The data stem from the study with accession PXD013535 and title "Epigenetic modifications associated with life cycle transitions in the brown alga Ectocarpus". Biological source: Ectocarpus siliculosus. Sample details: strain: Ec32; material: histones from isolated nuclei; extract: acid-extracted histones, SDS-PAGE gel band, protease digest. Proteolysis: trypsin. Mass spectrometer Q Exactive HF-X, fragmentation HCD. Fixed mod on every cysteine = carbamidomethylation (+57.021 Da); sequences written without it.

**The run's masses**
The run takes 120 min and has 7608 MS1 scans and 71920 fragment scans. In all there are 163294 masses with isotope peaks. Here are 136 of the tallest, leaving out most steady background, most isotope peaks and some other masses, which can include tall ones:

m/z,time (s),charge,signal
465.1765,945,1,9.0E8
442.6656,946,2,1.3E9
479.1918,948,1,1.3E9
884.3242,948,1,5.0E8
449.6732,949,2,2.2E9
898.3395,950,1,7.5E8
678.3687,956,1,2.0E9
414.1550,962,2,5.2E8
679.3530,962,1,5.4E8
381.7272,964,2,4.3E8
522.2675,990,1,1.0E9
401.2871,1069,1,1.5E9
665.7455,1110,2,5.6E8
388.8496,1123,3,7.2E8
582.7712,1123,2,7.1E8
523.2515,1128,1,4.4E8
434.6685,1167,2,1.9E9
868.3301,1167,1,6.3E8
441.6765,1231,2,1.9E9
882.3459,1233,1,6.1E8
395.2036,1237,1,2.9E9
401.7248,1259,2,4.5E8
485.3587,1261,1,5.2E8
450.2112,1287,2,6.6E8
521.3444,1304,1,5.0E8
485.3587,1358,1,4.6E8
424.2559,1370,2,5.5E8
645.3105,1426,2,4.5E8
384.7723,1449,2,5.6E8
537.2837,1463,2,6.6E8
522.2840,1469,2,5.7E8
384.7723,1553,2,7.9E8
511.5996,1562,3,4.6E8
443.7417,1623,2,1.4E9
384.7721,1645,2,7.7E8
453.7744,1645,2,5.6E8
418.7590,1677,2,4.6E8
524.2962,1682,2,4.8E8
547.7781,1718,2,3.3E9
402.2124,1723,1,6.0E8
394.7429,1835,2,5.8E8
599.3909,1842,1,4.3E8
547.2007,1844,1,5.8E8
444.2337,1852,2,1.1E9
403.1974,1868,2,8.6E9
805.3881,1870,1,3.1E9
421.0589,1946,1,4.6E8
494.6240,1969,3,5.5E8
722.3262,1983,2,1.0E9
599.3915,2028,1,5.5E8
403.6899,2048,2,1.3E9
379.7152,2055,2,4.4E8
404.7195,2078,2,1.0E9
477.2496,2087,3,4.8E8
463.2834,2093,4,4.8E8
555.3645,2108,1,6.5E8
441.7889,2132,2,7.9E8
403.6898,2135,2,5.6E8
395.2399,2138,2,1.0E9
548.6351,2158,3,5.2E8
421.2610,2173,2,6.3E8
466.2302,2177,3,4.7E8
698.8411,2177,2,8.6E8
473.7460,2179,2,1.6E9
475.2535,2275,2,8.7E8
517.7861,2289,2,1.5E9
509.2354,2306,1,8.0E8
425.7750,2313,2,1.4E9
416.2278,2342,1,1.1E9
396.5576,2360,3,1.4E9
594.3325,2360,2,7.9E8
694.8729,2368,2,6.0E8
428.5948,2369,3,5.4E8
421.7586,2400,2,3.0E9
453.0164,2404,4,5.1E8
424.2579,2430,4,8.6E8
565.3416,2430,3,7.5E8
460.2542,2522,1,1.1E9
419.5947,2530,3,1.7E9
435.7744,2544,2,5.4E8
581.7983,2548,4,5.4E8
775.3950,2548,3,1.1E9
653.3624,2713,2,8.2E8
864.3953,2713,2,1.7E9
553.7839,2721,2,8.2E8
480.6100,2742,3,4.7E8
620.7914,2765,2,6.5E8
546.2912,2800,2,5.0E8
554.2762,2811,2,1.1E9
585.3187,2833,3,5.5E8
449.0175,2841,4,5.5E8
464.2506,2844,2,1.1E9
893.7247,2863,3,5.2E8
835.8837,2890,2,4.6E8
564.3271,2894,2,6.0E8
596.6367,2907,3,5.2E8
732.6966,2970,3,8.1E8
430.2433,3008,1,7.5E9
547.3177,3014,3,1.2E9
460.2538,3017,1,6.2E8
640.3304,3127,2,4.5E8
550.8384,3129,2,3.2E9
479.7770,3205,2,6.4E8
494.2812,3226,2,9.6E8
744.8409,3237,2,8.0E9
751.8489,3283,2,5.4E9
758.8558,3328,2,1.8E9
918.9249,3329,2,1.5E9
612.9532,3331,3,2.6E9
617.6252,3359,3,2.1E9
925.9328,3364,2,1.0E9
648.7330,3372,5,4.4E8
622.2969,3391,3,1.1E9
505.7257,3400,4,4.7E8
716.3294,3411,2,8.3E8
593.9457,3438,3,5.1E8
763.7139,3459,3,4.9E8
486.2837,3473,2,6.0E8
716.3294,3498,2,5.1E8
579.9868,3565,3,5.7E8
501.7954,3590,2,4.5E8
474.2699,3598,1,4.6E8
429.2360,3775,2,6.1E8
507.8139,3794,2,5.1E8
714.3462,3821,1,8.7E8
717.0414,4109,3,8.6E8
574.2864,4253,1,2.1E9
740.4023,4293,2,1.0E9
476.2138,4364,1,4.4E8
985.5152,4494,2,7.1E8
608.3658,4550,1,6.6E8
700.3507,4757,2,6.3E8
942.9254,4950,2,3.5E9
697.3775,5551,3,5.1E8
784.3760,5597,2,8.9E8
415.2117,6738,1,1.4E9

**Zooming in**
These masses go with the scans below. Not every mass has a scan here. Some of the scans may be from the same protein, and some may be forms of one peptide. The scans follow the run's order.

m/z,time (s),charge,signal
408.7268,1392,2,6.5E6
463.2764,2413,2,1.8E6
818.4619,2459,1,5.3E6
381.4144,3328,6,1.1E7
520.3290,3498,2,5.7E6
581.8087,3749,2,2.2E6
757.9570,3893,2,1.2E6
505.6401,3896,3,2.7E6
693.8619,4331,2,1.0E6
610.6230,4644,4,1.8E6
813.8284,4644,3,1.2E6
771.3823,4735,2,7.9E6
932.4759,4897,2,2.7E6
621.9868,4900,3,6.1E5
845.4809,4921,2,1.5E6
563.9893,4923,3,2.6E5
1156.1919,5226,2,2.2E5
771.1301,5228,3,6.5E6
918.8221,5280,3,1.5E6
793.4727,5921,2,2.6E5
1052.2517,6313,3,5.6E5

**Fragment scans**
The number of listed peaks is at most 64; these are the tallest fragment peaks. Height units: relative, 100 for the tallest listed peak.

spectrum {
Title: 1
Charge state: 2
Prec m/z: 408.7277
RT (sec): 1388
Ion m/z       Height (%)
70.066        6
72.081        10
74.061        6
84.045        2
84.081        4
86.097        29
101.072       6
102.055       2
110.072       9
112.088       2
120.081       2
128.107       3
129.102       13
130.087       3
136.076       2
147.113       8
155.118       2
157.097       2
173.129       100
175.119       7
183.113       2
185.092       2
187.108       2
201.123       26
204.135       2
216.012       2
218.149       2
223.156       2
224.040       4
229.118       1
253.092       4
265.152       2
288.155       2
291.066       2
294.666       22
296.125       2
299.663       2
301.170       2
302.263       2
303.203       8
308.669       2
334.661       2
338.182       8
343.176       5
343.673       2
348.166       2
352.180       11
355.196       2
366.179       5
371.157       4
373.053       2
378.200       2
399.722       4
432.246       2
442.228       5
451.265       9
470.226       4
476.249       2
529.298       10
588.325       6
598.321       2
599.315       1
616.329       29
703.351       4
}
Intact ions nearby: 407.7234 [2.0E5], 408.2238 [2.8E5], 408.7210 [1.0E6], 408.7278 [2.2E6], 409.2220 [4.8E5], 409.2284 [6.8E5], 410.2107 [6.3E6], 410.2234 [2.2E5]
Leading candidate: unassigned

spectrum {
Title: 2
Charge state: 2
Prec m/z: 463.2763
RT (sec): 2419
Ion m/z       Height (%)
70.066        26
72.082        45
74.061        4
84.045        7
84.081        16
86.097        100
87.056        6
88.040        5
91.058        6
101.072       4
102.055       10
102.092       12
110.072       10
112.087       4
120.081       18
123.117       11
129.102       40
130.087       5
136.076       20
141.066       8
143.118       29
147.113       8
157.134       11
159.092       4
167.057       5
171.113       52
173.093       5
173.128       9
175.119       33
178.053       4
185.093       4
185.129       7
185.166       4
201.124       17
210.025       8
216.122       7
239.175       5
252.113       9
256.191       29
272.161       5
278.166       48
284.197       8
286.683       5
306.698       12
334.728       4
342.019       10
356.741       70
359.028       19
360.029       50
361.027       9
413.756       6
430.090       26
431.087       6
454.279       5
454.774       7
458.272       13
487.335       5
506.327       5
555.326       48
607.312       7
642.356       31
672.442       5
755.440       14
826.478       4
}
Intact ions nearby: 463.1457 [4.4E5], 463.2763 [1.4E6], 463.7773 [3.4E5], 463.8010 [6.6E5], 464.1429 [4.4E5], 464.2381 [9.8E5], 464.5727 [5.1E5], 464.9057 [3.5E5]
Leading candidate: VALSPPVSR
Reliability: 99%
Runners-up: none found
Protein: NAD(P)-binding domain-containing protein (Esi_0008_0138, D7G711)
Peak labels:
  70.066 immonium P
  72.082 immonium V
  86.097 immonium L/I
  112.087 immonium R-NH3
  143.118 a2
  157.134 int(AL-CO)
  171.113 b2
  173.128 int(LS-CO)
  175.119 y1
  185.093 int(SP)
  185.129 int(AL)
  201.124 int(LS)
  272.161 int(ALS)
  278.166 y5++
  284.197 b3
  458.272 y4
  555.326 y5
  642.356 y6
  755.440 y7
  826.478 y8

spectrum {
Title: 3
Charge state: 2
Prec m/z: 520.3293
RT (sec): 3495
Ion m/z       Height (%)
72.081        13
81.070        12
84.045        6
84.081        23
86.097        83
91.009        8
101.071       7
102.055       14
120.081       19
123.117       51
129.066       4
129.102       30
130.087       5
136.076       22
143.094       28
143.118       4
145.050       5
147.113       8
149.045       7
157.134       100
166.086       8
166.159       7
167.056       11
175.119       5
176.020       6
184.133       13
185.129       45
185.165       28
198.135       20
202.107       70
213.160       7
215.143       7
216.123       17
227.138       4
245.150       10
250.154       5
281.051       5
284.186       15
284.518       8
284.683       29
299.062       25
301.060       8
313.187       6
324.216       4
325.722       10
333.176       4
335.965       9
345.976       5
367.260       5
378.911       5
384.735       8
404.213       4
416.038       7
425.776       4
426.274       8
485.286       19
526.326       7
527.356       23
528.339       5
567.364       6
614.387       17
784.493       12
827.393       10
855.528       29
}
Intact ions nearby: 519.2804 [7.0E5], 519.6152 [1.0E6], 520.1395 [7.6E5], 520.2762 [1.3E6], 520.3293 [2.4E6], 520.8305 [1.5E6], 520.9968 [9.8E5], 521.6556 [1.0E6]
Leading candidate: AIAGISPGLIK
Reliability: 99%
Runners-up: none found
Protein: NAD(P)-binding domain-containing protein (Esi_0008_0138, D7G711)
Peak labels:
  84.081 immonium K-NH3
  86.097 immonium L/I
  129.102 y1-H2O
  130.087 y1-NH3
  147.113 y1
  157.134 a2
  185.129 b2
  313.187 b4
  426.274 b5
  527.356 y5
  614.387 y6
  784.493 y8
  855.528 y9

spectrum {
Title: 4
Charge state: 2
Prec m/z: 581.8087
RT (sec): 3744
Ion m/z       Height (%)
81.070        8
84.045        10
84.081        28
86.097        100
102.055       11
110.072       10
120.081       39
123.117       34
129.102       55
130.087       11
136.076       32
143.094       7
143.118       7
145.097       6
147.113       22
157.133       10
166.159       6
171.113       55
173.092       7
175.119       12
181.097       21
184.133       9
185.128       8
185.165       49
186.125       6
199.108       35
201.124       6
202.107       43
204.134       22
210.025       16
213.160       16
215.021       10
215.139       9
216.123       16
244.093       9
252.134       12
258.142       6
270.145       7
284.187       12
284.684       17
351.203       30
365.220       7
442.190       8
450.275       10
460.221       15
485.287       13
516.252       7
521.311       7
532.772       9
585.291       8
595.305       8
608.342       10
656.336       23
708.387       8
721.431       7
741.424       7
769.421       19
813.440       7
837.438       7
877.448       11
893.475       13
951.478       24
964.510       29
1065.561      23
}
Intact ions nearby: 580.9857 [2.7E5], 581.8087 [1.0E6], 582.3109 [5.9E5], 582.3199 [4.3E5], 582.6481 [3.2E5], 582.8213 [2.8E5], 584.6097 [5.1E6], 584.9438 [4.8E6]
Leading candidate: PTAGDLSAVFGK
Reliability: 99%
Runners-up: none found
Protein: NAD(P)-binding domain-containing protein (Esi_0008_0138, D7G711)
Peak labels:
  84.081 immonium K-NH3
  86.097 immonium L/I
  120.081 immonium F
  129.102 y1-H2O
  130.087 y1-NH3
  145.097 int(TA-CO)
  147.113 y1
  171.113 a2
  173.092 int(TA)
  181.097 b2-H2O
  186.125 y2-H2O
  199.108 b2
  201.124 int(LS)
  204.134 y2
  244.093 int(AGD)
  252.134 b3-H2O
  270.145 b3
  351.203 y3
  442.190 b5
  450.275 y4
  521.311 y5
  608.342 y6
  721.431 y7
  893.475 y9
  964.510 y10
  1065.561 y11

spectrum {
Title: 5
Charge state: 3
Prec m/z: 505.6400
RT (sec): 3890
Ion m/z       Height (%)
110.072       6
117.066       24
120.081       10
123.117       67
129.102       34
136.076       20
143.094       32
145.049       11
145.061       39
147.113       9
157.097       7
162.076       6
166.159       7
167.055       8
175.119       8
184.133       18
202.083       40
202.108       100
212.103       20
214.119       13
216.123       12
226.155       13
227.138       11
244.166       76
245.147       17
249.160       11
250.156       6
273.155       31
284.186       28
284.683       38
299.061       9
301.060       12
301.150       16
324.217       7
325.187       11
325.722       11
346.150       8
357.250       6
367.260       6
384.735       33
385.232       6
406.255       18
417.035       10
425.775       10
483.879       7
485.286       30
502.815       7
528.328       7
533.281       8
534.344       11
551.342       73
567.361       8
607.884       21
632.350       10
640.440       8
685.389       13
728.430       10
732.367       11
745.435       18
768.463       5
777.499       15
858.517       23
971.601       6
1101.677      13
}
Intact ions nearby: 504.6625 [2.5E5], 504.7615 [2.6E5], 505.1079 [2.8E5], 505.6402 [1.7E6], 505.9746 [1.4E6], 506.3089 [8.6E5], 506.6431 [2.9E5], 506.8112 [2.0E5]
Leading candidate: SGGVLPNIHAVLLPK
Reliability: 99%
Runners-up: none found
Protein: Histone H2A (Esi_0442_0017, D7G193)
Peak labels:
  110.072 immonium H
  117.066 a2
  129.102 y1-H2O
  145.061 b2
  147.113 y1
  202.083 b3
  214.119 int(GGV)
  226.155 y2-H2O
  227.138 y2-NH3
  244.166 y2
  273.155 a4
  301.150 b4
  325.187 int(LPN)
  357.250 y3
  502.815 y9++
  533.281 int(PNIHA)
  551.342 y10++
  607.884 y11++
  632.350 int(PNIHAV)
  640.440 y6
  777.499 y7
  1101.677 y10

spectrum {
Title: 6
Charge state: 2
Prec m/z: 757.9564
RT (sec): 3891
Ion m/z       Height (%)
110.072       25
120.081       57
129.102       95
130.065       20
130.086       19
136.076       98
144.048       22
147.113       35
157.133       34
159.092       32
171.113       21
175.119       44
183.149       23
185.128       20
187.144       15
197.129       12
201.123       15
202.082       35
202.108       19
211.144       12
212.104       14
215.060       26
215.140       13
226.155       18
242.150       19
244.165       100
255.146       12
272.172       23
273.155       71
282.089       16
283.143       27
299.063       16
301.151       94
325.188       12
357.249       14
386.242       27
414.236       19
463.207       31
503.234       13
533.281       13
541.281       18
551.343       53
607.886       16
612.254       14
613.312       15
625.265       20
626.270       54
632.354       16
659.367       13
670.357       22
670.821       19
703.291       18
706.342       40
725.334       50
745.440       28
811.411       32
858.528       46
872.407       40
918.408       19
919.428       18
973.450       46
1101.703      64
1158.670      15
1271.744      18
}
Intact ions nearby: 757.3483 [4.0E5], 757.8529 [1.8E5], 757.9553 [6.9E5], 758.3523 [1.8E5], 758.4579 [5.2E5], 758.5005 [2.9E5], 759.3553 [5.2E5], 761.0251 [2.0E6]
Same neutral mass as scan 5, in a different charge state and at about the same time. The peaks in common include that scan's b3, b4, y1, y2, y3, y10++ and y11++.
Leading candidate: SGGVLPNIHAVLLPK
Reliability: 85%
Runners-up: none of these (prob. 15%)
Protein: Histone H2A (Esi_0442_0017, D7G193)
Peak labels:
  110.072 immonium H
  129.102 y1-H2O
  130.086 y1-NH3
  147.113 y1
  202.082 b3
  226.155 y2-H2O
  244.165 y2
  273.155 a4
  283.143 b4-H2O
  301.151 b4
  325.188 int(LPN)
  357.249 y3
  386.242 a5
  414.236 b5
  533.281 int(PNIHA)
  551.343 y10++
  607.886 y11++
  632.354 int(PNIHAV)
  1158.670 b12
  1271.744 b13

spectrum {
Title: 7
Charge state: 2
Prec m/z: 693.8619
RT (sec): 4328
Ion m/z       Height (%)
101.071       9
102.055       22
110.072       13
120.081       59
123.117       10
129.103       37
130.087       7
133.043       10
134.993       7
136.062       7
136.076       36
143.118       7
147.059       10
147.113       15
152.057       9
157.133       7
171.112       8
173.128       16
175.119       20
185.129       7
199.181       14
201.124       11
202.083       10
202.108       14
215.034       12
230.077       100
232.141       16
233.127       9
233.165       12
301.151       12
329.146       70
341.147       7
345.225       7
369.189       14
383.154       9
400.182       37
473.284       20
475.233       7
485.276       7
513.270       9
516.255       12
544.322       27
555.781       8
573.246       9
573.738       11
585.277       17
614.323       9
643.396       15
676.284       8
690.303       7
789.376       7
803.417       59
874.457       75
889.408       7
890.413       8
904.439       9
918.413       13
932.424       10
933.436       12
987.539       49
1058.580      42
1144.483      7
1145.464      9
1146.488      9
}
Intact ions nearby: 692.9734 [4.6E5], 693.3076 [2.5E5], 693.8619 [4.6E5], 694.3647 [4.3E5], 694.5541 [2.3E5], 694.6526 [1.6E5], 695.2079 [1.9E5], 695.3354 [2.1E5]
Leading candidate: DNVALACVAGALGR
Reliability: 99%
Runners-up: none found
Protein: NAD(P)-binding domain-containing protein (Esi_0008_0138, D7G711)
Peak labels:
  133.043 immonium C(cam)
  143.118 int(VA-CO)
  157.133 int(AL-CO)
  171.112 int(VA)
  175.119 y1
  185.129 int(AL)
  202.083 a2
  230.077 b2
  232.141 y2
  301.151 a3
  329.146 b3
  345.225 y3
  383.154 b4-NH3
  400.182 b4
  473.284 y5
  485.276 a5
  513.270 b5
  544.322 y6
  643.396 y7
  803.417 y8
  874.457 y9
  987.539 y10
  1058.580 y11

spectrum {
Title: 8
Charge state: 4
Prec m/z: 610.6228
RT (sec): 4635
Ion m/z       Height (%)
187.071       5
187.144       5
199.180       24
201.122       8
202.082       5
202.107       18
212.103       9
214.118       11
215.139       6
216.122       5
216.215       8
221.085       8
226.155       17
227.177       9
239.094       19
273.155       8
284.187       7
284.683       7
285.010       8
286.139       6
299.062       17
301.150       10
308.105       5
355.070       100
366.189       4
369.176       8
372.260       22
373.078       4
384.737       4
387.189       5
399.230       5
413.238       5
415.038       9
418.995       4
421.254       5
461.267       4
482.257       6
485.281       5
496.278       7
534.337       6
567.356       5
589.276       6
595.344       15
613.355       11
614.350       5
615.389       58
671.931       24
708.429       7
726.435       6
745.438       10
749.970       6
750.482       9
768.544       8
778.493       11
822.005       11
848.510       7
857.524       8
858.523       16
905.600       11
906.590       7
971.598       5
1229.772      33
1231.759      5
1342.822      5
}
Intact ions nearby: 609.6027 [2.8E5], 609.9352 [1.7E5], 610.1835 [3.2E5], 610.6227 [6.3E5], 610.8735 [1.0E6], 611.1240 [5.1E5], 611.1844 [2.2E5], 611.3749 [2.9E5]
Leading candidate: LLGEVTIASGGVLPNIHAVLLPKK
Reliability: 99%
Runners-up: none found
Protein: Histone H2A (Esi_0442_0017, D7G193)
Peak labels:
  199.180 a2
  202.082 int(SGG)
  214.118 int(GGV)
  227.177 b2
  286.139 int(GEV)
  301.150 int(SGGV)
  372.260 y3
  387.189 int(GEVT)
  413.238 b4
  421.254 int(IHAV)
  595.344 b6-H2O
  613.355 b6
  615.389 y11++
  671.931 y12++
  708.429 b7-H2O
  726.435 b7
  749.970 y14++
  768.544 y7
  778.493 y15++
  822.005 y16++
  848.510 y17-H2O++
  857.524 y17++
  905.600 y8
  1229.772 y11

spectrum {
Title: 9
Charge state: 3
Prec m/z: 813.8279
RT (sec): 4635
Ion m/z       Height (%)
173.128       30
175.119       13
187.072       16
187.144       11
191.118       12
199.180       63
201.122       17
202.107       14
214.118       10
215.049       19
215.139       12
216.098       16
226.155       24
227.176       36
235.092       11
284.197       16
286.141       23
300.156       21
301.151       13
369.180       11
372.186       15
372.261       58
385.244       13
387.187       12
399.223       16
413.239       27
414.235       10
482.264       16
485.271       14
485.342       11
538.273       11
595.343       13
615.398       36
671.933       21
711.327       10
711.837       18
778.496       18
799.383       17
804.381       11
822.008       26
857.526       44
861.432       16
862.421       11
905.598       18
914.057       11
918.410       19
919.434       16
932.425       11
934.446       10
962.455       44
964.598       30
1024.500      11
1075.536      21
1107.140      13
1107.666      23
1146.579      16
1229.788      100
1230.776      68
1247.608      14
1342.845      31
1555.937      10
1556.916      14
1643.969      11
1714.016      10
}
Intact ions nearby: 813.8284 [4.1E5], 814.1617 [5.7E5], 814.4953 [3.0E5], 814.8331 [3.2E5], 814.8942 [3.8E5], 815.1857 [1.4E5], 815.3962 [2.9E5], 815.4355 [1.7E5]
Same neutral mass as scan 8, at another charge and at about the same time. Shared peaks include scan 8's y3, y8, y11, y11++, y12++, y15++, y16++ and y17++.
Leading candidate: LLGEVTIASGGVLPNIHAVLLPKK
Reliability: 99%
Runners-up: none found
Protein: Histone H2A (Esi_0442_0017, D7G193)
Peak labels:
  173.128 int(VT-CO)
  187.072 int(GE)
  187.144 int(TI-CO)
  199.180 a2
  201.122 int(VT)
  214.118 int(GGV)
  215.139 int(TI)
  216.098 int(ASG)
  226.155 int(PK)
  227.176 b2
  284.197 b3
  286.141 int(GEV)
  300.156 int(LGE)
  301.151 int(SGGV)
  372.261 y3
  385.244 a4
  387.187 int(GEVT)
  399.223 int(LGEV)
  413.239 b4
  485.342 y4
  595.343 b6-H2O
  615.398 y11++
  671.933 y12++
  778.496 y15++
  822.008 y16++
  857.526 y17++
  905.598 y8
  914.057 y18++
  964.598 y19++
  1107.140 y22++
  1229.788 y11
  1342.845 y12
  1555.937 y15
  1714.016 y17

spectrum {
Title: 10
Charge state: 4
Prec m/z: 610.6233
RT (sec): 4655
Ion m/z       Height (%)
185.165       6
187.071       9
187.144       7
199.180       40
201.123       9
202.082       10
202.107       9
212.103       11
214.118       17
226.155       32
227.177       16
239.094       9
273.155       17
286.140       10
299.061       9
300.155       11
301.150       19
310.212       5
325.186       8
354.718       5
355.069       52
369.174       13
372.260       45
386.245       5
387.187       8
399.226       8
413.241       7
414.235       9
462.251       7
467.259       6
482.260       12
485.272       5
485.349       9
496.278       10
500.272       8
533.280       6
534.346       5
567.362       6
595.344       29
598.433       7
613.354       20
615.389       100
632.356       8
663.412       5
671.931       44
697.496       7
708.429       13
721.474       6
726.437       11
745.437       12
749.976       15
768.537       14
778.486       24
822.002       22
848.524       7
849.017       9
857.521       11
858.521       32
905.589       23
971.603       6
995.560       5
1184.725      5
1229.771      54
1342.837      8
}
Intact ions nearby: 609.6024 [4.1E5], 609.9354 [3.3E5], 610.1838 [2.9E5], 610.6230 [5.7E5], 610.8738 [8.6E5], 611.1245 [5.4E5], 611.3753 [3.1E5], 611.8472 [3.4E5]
The same precursor as scan 8 and at about the same time. Recurring here: scan 8's y8, y11, y11++, y12++, y14++, y15++, y16++ and y17++.
Leading candidate: LLGEVTIASGGVLPNIHAVLLPKK
Reliability: 99%
Runners-up: none found
Protein: Histone H2A (Esi_0442_0017, D7G193)
Peak labels:
  187.071 int(GE)
  199.180 a2
  201.123 int(VT)
  202.082 int(SGG)
  212.103 int(PN)
  214.118 int(GGV)
  226.155 int(PK)
  227.177 b2
  286.140 int(GEV)
  300.155 int(LGE)
  301.150 int(SGGV)
  310.212 int(VLP)
  325.186 int(LPN)
  372.260 y3
  387.187 int(GEVT)
  399.226 int(LGEV)
  413.241 b4
  485.349 y4
  533.280 int(PNIHA)
  595.344 b6-H2O
  598.433 y5
  613.354 b6
  615.389 y11++
  663.412 y12-NH3++
  671.931 y12++
  697.496 y6
  708.429 b7-H2O
  726.437 b7
  749.976 y14++
  768.537 y7
  778.486 y15++
  822.002 y16++
  857.521 y17++
  905.589 y8
  1229.771 y11

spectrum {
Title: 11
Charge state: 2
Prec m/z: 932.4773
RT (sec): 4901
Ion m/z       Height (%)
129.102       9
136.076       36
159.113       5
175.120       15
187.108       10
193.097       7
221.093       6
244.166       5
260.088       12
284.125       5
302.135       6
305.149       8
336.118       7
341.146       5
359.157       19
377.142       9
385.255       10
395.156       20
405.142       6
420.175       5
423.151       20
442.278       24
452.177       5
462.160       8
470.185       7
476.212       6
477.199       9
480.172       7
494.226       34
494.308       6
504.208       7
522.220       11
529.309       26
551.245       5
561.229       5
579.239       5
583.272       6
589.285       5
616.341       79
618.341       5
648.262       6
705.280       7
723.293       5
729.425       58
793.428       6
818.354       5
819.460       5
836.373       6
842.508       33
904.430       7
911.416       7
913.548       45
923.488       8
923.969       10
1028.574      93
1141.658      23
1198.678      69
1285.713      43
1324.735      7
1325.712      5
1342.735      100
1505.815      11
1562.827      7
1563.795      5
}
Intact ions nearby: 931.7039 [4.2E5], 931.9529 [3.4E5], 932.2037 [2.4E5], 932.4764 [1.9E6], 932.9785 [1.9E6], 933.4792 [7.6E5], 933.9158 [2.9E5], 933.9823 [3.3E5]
Leading candidate: VSDGYGSGIDALLSSGPIR
Reliability: 99%
Runners-up: none found
Protein: NAD(P)-binding domain-containing protein (Esi_0008_0138, D7G711)
Peak labels:
  136.076 immonium Y
  159.113 a2
  175.120 y1
  187.108 b2
  193.097 int(GY-CO)
  221.093 int(GY)
  260.088 int(SDG)
  284.125 b3-H2O
  302.135 b3
  336.118 int(DGY)
  341.146 b4-H2O
  359.157 b4
  385.255 y3
  423.151 int(SDGY)
  442.278 y4
  494.226 a5
  504.208 b5-H2O
  522.220 b5
  529.309 y5
  551.245 a6
  561.229 b6-H2O
  579.239 b6
  616.341 y6
  648.262 b7-H2O
  705.280 b8-H2O
  723.293 b8
  729.425 y7
  836.373 b9
  842.508 y8
  913.548 y9
  923.969 prec-NH3++
  1028.574 y10
  1141.658 y11
  1198.678 y12
  1285.713 y13
  1324.735 y14-H2O
  1325.712 y14-NH3
  1342.735 y14
  1562.827 y16

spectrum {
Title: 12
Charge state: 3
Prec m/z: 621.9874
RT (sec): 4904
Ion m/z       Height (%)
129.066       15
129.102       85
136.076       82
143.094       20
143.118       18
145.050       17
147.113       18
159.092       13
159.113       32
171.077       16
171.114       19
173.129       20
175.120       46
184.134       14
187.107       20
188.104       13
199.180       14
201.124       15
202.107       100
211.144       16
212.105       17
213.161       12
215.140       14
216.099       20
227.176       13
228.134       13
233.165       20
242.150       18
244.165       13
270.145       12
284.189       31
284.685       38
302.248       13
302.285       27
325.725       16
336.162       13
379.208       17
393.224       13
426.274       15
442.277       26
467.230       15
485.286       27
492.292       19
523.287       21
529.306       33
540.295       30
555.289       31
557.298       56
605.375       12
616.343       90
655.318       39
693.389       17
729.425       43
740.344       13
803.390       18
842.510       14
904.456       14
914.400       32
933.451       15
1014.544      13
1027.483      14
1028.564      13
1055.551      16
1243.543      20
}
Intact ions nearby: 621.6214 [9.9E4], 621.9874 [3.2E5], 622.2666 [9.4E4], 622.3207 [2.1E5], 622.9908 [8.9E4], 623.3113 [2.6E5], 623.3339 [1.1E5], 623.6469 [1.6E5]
The same neutral mass as scan 11, at another charge and at about the same time. Shared peaks include that scan's b2, y1, y4, y5, y6, y7, y8 and y10.
Leading candidate: VSDGYGSGIDALLSSGPIR
Reliability: 90%
Runners-up: none found
Protein: NAD(P)-binding domain-containing protein (Esi_0008_0138, D7G711)
Peak labels:
  136.076 immonium Y
  159.113 a2
  175.120 y1
  187.107 b2
  442.277 y4
  529.306 y5
  616.343 y6
  729.425 y7
  842.510 y8
  1028.564 y10

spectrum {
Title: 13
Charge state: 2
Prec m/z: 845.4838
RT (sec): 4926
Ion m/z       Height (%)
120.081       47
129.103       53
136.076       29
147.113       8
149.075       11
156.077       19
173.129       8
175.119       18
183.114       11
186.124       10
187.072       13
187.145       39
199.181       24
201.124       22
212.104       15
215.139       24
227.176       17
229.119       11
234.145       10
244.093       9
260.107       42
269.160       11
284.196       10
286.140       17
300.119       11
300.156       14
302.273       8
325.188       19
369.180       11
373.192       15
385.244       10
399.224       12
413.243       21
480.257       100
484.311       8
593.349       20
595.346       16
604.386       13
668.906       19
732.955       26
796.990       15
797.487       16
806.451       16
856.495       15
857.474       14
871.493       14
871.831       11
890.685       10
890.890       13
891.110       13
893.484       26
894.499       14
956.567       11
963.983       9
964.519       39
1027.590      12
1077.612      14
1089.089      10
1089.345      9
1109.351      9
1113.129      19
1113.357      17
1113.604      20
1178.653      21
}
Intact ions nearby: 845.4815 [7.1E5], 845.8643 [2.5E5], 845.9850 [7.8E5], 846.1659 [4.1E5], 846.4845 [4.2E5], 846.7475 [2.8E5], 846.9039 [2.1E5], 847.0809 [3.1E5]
Relative to scan 9, this peptide measures about 749.51 Da lighter. Recurring here: that scan's b2, b3 and b4. Shifted by that mass: that scan's y12 to 593.349 (y5 here), y17 to 964.519 (y10 here).
Leading candidate: LLGEVTIASGGVLPNIH
Reliability: 99%
Runners-up: none found
Protein: Histone H2A (Esi_0442_0017, D7G193)
Peak labels:
  156.077 y1
  199.181 a2
  227.176 b2
  269.160 y2
  284.196 b3
  286.140 int(GEV)
  300.156 int(LGE)
  325.188 int(LPN)
  385.244 a4
  399.224 int(LGEV)
  413.243 b4
  480.257 y4
  593.349 y5
  595.346 b6-H2O
  797.487 b8
  806.451 y8
  893.484 y9
  964.519 y10
  1077.612 y11
  1178.653 y12

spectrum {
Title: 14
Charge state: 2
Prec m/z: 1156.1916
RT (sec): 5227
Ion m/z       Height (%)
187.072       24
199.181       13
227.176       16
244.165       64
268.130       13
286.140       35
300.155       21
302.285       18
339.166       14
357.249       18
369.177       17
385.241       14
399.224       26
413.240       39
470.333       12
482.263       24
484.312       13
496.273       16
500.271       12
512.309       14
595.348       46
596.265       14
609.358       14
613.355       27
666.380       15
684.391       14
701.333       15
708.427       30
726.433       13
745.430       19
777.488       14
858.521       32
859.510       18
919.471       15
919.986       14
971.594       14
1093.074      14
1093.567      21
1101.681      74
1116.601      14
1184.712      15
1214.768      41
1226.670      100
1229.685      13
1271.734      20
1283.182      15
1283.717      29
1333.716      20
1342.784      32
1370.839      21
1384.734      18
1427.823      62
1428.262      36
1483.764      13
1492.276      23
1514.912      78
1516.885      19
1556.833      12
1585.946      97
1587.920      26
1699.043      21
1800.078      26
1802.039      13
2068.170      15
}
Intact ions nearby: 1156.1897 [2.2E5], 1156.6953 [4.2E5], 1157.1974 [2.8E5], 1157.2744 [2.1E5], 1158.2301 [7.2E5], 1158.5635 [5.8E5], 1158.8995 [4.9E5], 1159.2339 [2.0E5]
Compared with scan 9, the neutral mass is about 128.09 Da lighter. Shared peaks include that scan's b2 and b4. Shifted by that mass: that scan's y3 to 244.165 (y2 here), y4 to 357.249 (y3 here), y8 to 777.488 (y7 here), y11 to 1101.681 (y10 here), y12 to 1214.768 (y11 here).
Leading candidate: LLGEVTIASGGVLPNIHAVLLPK
Reliability: 99%
Runners-up: none found
Protein: Histone H2A (Esi_0442_0017, D7G193)
Peak labels:
  187.072 int(GE)
  199.181 a2
  227.176 b2
  244.165 y2
  268.130 int(GEV-H2O)
  286.140 int(GEV)
  300.155 int(LGE)
  357.249 y3
  399.224 int(LGEV)
  413.240 b4
  470.333 y4
  484.312 a5
  512.309 b5
  595.348 b6-H2O
  613.355 b6
  708.427 b7-H2O
  726.433 b7
  777.488 y7
  1101.681 y10
  1214.768 y11
  1370.839 y13
  1514.912 y15
  1516.885 b16-H2O
  1585.946 y16
  1699.043 y17
  1800.078 y18
  2068.170 y21-NH3

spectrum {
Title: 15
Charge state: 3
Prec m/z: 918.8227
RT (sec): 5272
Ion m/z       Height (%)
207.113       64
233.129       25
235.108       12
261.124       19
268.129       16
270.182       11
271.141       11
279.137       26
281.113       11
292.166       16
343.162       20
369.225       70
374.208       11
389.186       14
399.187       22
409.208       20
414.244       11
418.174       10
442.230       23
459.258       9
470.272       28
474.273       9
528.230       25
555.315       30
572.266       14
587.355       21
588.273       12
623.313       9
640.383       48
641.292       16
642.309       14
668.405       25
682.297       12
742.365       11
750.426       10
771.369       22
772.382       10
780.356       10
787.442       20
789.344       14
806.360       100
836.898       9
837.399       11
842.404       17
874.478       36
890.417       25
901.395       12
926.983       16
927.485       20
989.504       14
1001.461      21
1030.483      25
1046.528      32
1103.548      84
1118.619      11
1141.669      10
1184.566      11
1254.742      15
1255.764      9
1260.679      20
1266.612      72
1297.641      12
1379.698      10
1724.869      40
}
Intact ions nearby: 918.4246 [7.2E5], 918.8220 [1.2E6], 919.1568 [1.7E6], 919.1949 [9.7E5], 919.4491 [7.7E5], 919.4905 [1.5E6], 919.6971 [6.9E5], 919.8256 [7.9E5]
Leading candidate: SFPSTGVLIKPTFIYGGDSFGLTPPR
Reliability: 99%
Runners-up: none found
Protein: NAD(P)-binding domain-containing protein (Esi_0008_0138, D7G711)
Peak labels:
  207.113 a2
  235.108 b2
  270.182 int(GVL)
  343.162 int(PSTG)
  369.225 y3
  442.230 int(PSTGV)
  459.258 int(PTFI)
  470.272 y4
  474.273 int(KPTF)
  555.315 int(PSTGVL)
  640.383 y6
  787.442 y7
  874.478 y8
  926.983 y17++
  927.485 y17++ M+1
  989.504 y9
  1046.528 y10
  1103.548 y11
  1260.679 y24++
  1266.612 y12
  1379.698 y13
  1724.869 y16

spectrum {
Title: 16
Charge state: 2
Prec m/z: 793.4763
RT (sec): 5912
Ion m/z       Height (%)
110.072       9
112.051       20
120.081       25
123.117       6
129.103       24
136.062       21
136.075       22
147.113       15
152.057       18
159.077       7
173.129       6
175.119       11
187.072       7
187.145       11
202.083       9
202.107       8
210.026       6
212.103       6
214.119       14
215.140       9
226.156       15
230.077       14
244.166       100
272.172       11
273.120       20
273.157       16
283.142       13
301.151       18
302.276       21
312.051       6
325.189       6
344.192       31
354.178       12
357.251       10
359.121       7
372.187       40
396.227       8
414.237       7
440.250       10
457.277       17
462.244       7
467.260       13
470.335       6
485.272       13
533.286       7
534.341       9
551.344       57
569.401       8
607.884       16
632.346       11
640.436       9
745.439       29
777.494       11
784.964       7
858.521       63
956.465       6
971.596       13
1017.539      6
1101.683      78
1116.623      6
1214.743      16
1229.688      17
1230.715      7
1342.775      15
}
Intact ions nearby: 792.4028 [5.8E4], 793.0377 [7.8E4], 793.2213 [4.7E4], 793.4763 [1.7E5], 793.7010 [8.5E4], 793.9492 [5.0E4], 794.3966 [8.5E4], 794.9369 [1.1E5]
Relative to scan 6, the neutral mass is about 71.04 Da heavier. Recurring here: scan 6's y1, y2, y3, y10++ and y11++. Shifted by that mass: that scan's b3 to 273.120 (b4 here), b4 to 372.187 (b5 here), b5 to 485.272 (b6 here), b12 to 1229.688 (b13 here), b13 to 1342.775 (b14 here).
Leading candidate: ASGGVLPNIHAVLLPK
Reliability: 99%
Runners-up: none found
Protein: Histone H2A (Esi_0442_0017, D7G193)
Peak labels:
  110.072 immonium H
  129.103 y1-H2O
  147.113 y1
  159.077 b2
  202.083 int(SGG)
  212.103 int(PN)
  214.119 int(GGV)
  226.156 y2-H2O
  244.166 y2
  273.120 b4
  301.151 int(SGGV)
  325.189 int(LPN)
  344.192 a5
  354.178 b5-H2O
  357.251 y3
  372.187 b5
  457.277 a6
  462.244 int(PNIH)
  467.260 b6-H2O
  470.335 y4
  485.272 b6
  533.286 int(PNIHA)
  551.344 y10++
  569.401 y5
  607.884 y11++
  640.436 y6
  777.494 y7
  784.964 prec-NH3++
  1017.539 b11
  1101.683 y10
  1116.623 b12
  1214.743 y11
  1229.688 b13
  1342.775 b14

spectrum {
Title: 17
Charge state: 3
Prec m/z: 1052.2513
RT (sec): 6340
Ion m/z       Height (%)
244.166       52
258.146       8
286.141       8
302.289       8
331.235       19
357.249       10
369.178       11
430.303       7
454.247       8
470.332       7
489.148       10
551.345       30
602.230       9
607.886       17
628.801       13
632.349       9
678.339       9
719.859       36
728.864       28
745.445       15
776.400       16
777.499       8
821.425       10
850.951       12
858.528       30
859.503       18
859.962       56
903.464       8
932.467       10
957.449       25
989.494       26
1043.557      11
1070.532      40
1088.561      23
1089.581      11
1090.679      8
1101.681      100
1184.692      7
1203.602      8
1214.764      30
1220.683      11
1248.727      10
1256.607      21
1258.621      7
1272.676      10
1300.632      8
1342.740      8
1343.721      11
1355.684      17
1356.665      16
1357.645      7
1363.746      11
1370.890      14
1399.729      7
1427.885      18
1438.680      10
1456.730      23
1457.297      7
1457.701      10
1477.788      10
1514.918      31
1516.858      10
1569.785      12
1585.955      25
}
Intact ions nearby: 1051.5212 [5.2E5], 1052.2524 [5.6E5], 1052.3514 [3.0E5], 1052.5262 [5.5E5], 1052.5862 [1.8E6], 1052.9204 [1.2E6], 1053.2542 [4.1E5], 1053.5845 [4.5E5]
Against scan 14, this peptide measures about 843.36 Da heavier. Shared peaks include scan 14's y2, y3, y4, y7, y10, y11, y15 and y16. Shifted by that mass: scan 14's b2 to 1070.532 (b9 here), b4 to 1256.607 (b11 here), b5 to 1355.684 (b12 here), b6 to 1456.730 (b13 here), b7 to 1569.785 (b14 here).
Leading candidate: N[+0.9840]DEELNKLLGEVTIASGGVLPNIHAVLLPK
Reliability: 95%
Runners-up: none found
Protein: Histone H2A (Esi_0442_0017, D7G193)
Peak labels:
  244.166 y2
  286.141 int(GEV)
  357.249 y3
  470.332 y4
  489.148 b4
  551.345 y10++
  602.230 b5
  607.886 y11++
  628.801 b11++
  632.349 int(PNIHAV)
  678.339 b12++
  719.859 b13-H2O++
  728.864 b13++
  776.400 b14-H2O++
  777.499 y7
  957.449 b8
  1070.532 b9
  1101.681 y10
  1214.764 y11
  1256.607 b11
  1355.684 b12
  1399.729 b27++
  1427.885 y14
  1438.680 b13-H2O
  1456.730 b13
  1514.918 y15
  1569.785 b14
  1585.955 y16

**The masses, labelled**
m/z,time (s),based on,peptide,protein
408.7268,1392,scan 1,unassigned,-
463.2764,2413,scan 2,VALSPPVSR,NAD(P)-binding domain-containing protein (D7G711)
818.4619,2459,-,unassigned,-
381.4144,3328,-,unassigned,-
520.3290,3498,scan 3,AIAGISPGLIK,NAD(P)-binding domain-containing protein (D7G711)
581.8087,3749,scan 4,PTAGDLSAVFGK,NAD(P)-binding domain-containing protein (D7G711)
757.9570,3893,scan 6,SGGVLPNIHAVLLPK,Histone H2A (D7G193)
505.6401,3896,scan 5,SGGVLPNIHAVLLPK,Histone H2A (D7G193)
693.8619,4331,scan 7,DNVALACVAGALGR,NAD(P)-binding domain-containing protein (D7G711)
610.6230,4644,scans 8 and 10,LLGEVTIASGGVLPNIHAVLLPKK,Histone H2A (D7G193)
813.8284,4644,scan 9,LLGEVTIASGGVLPNIHAVLLPKK,Histone H2A (D7G193)
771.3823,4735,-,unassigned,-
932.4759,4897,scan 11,VSDGYGSGIDALLSSGPIR,NAD(P)-binding domain-containing protein (D7G711)
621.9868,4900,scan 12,VSDGYGSGIDALLSSGPIR,NAD(P)-binding domain-containing protein (D7G711)
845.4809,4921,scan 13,LLGEVTIASGGVLPNIH,Histone H2A (D7G193)
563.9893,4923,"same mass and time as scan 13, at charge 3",LLGEVTIASGGVLPNIH,Histone H2A (D7G193)
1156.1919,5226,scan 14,LLGEVTIASGGVLPNIHAVLLPK,Histone H2A (D7G193)
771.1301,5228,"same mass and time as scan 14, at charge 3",LLGEVTIASGGVLPNIHAVLLPK,Histone H2A (D7G193)
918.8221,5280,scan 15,SFPSTGVLIKPTFIYGGDSFGLTPPR,NAD(P)-binding domain-containing protein (D7G711)
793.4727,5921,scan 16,ASGGVLPNIHAVLLPK,Histone H2A (D7G193)
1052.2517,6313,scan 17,N[+0.9840]DEELNKLLGEVTIASGGVLPNIHAVLLPK,Histone H2A (D7G193)

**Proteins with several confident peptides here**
- Scans 2, 3, 4, 7, 11, 12 and 15: 6 peptides of NAD(P)-binding domain-containing protein (Esi_0008_0138, D7G711). These scans cover residues 157-168 and 244-322 of its 341 residues.
- Scans 5, 6, 8, 9, 10, 13, 14, 16 and 17: 6 peptides of Histone H2A (Esi_0442_0017, D7G193). These scans cover residues 133-163 of its 176 residues.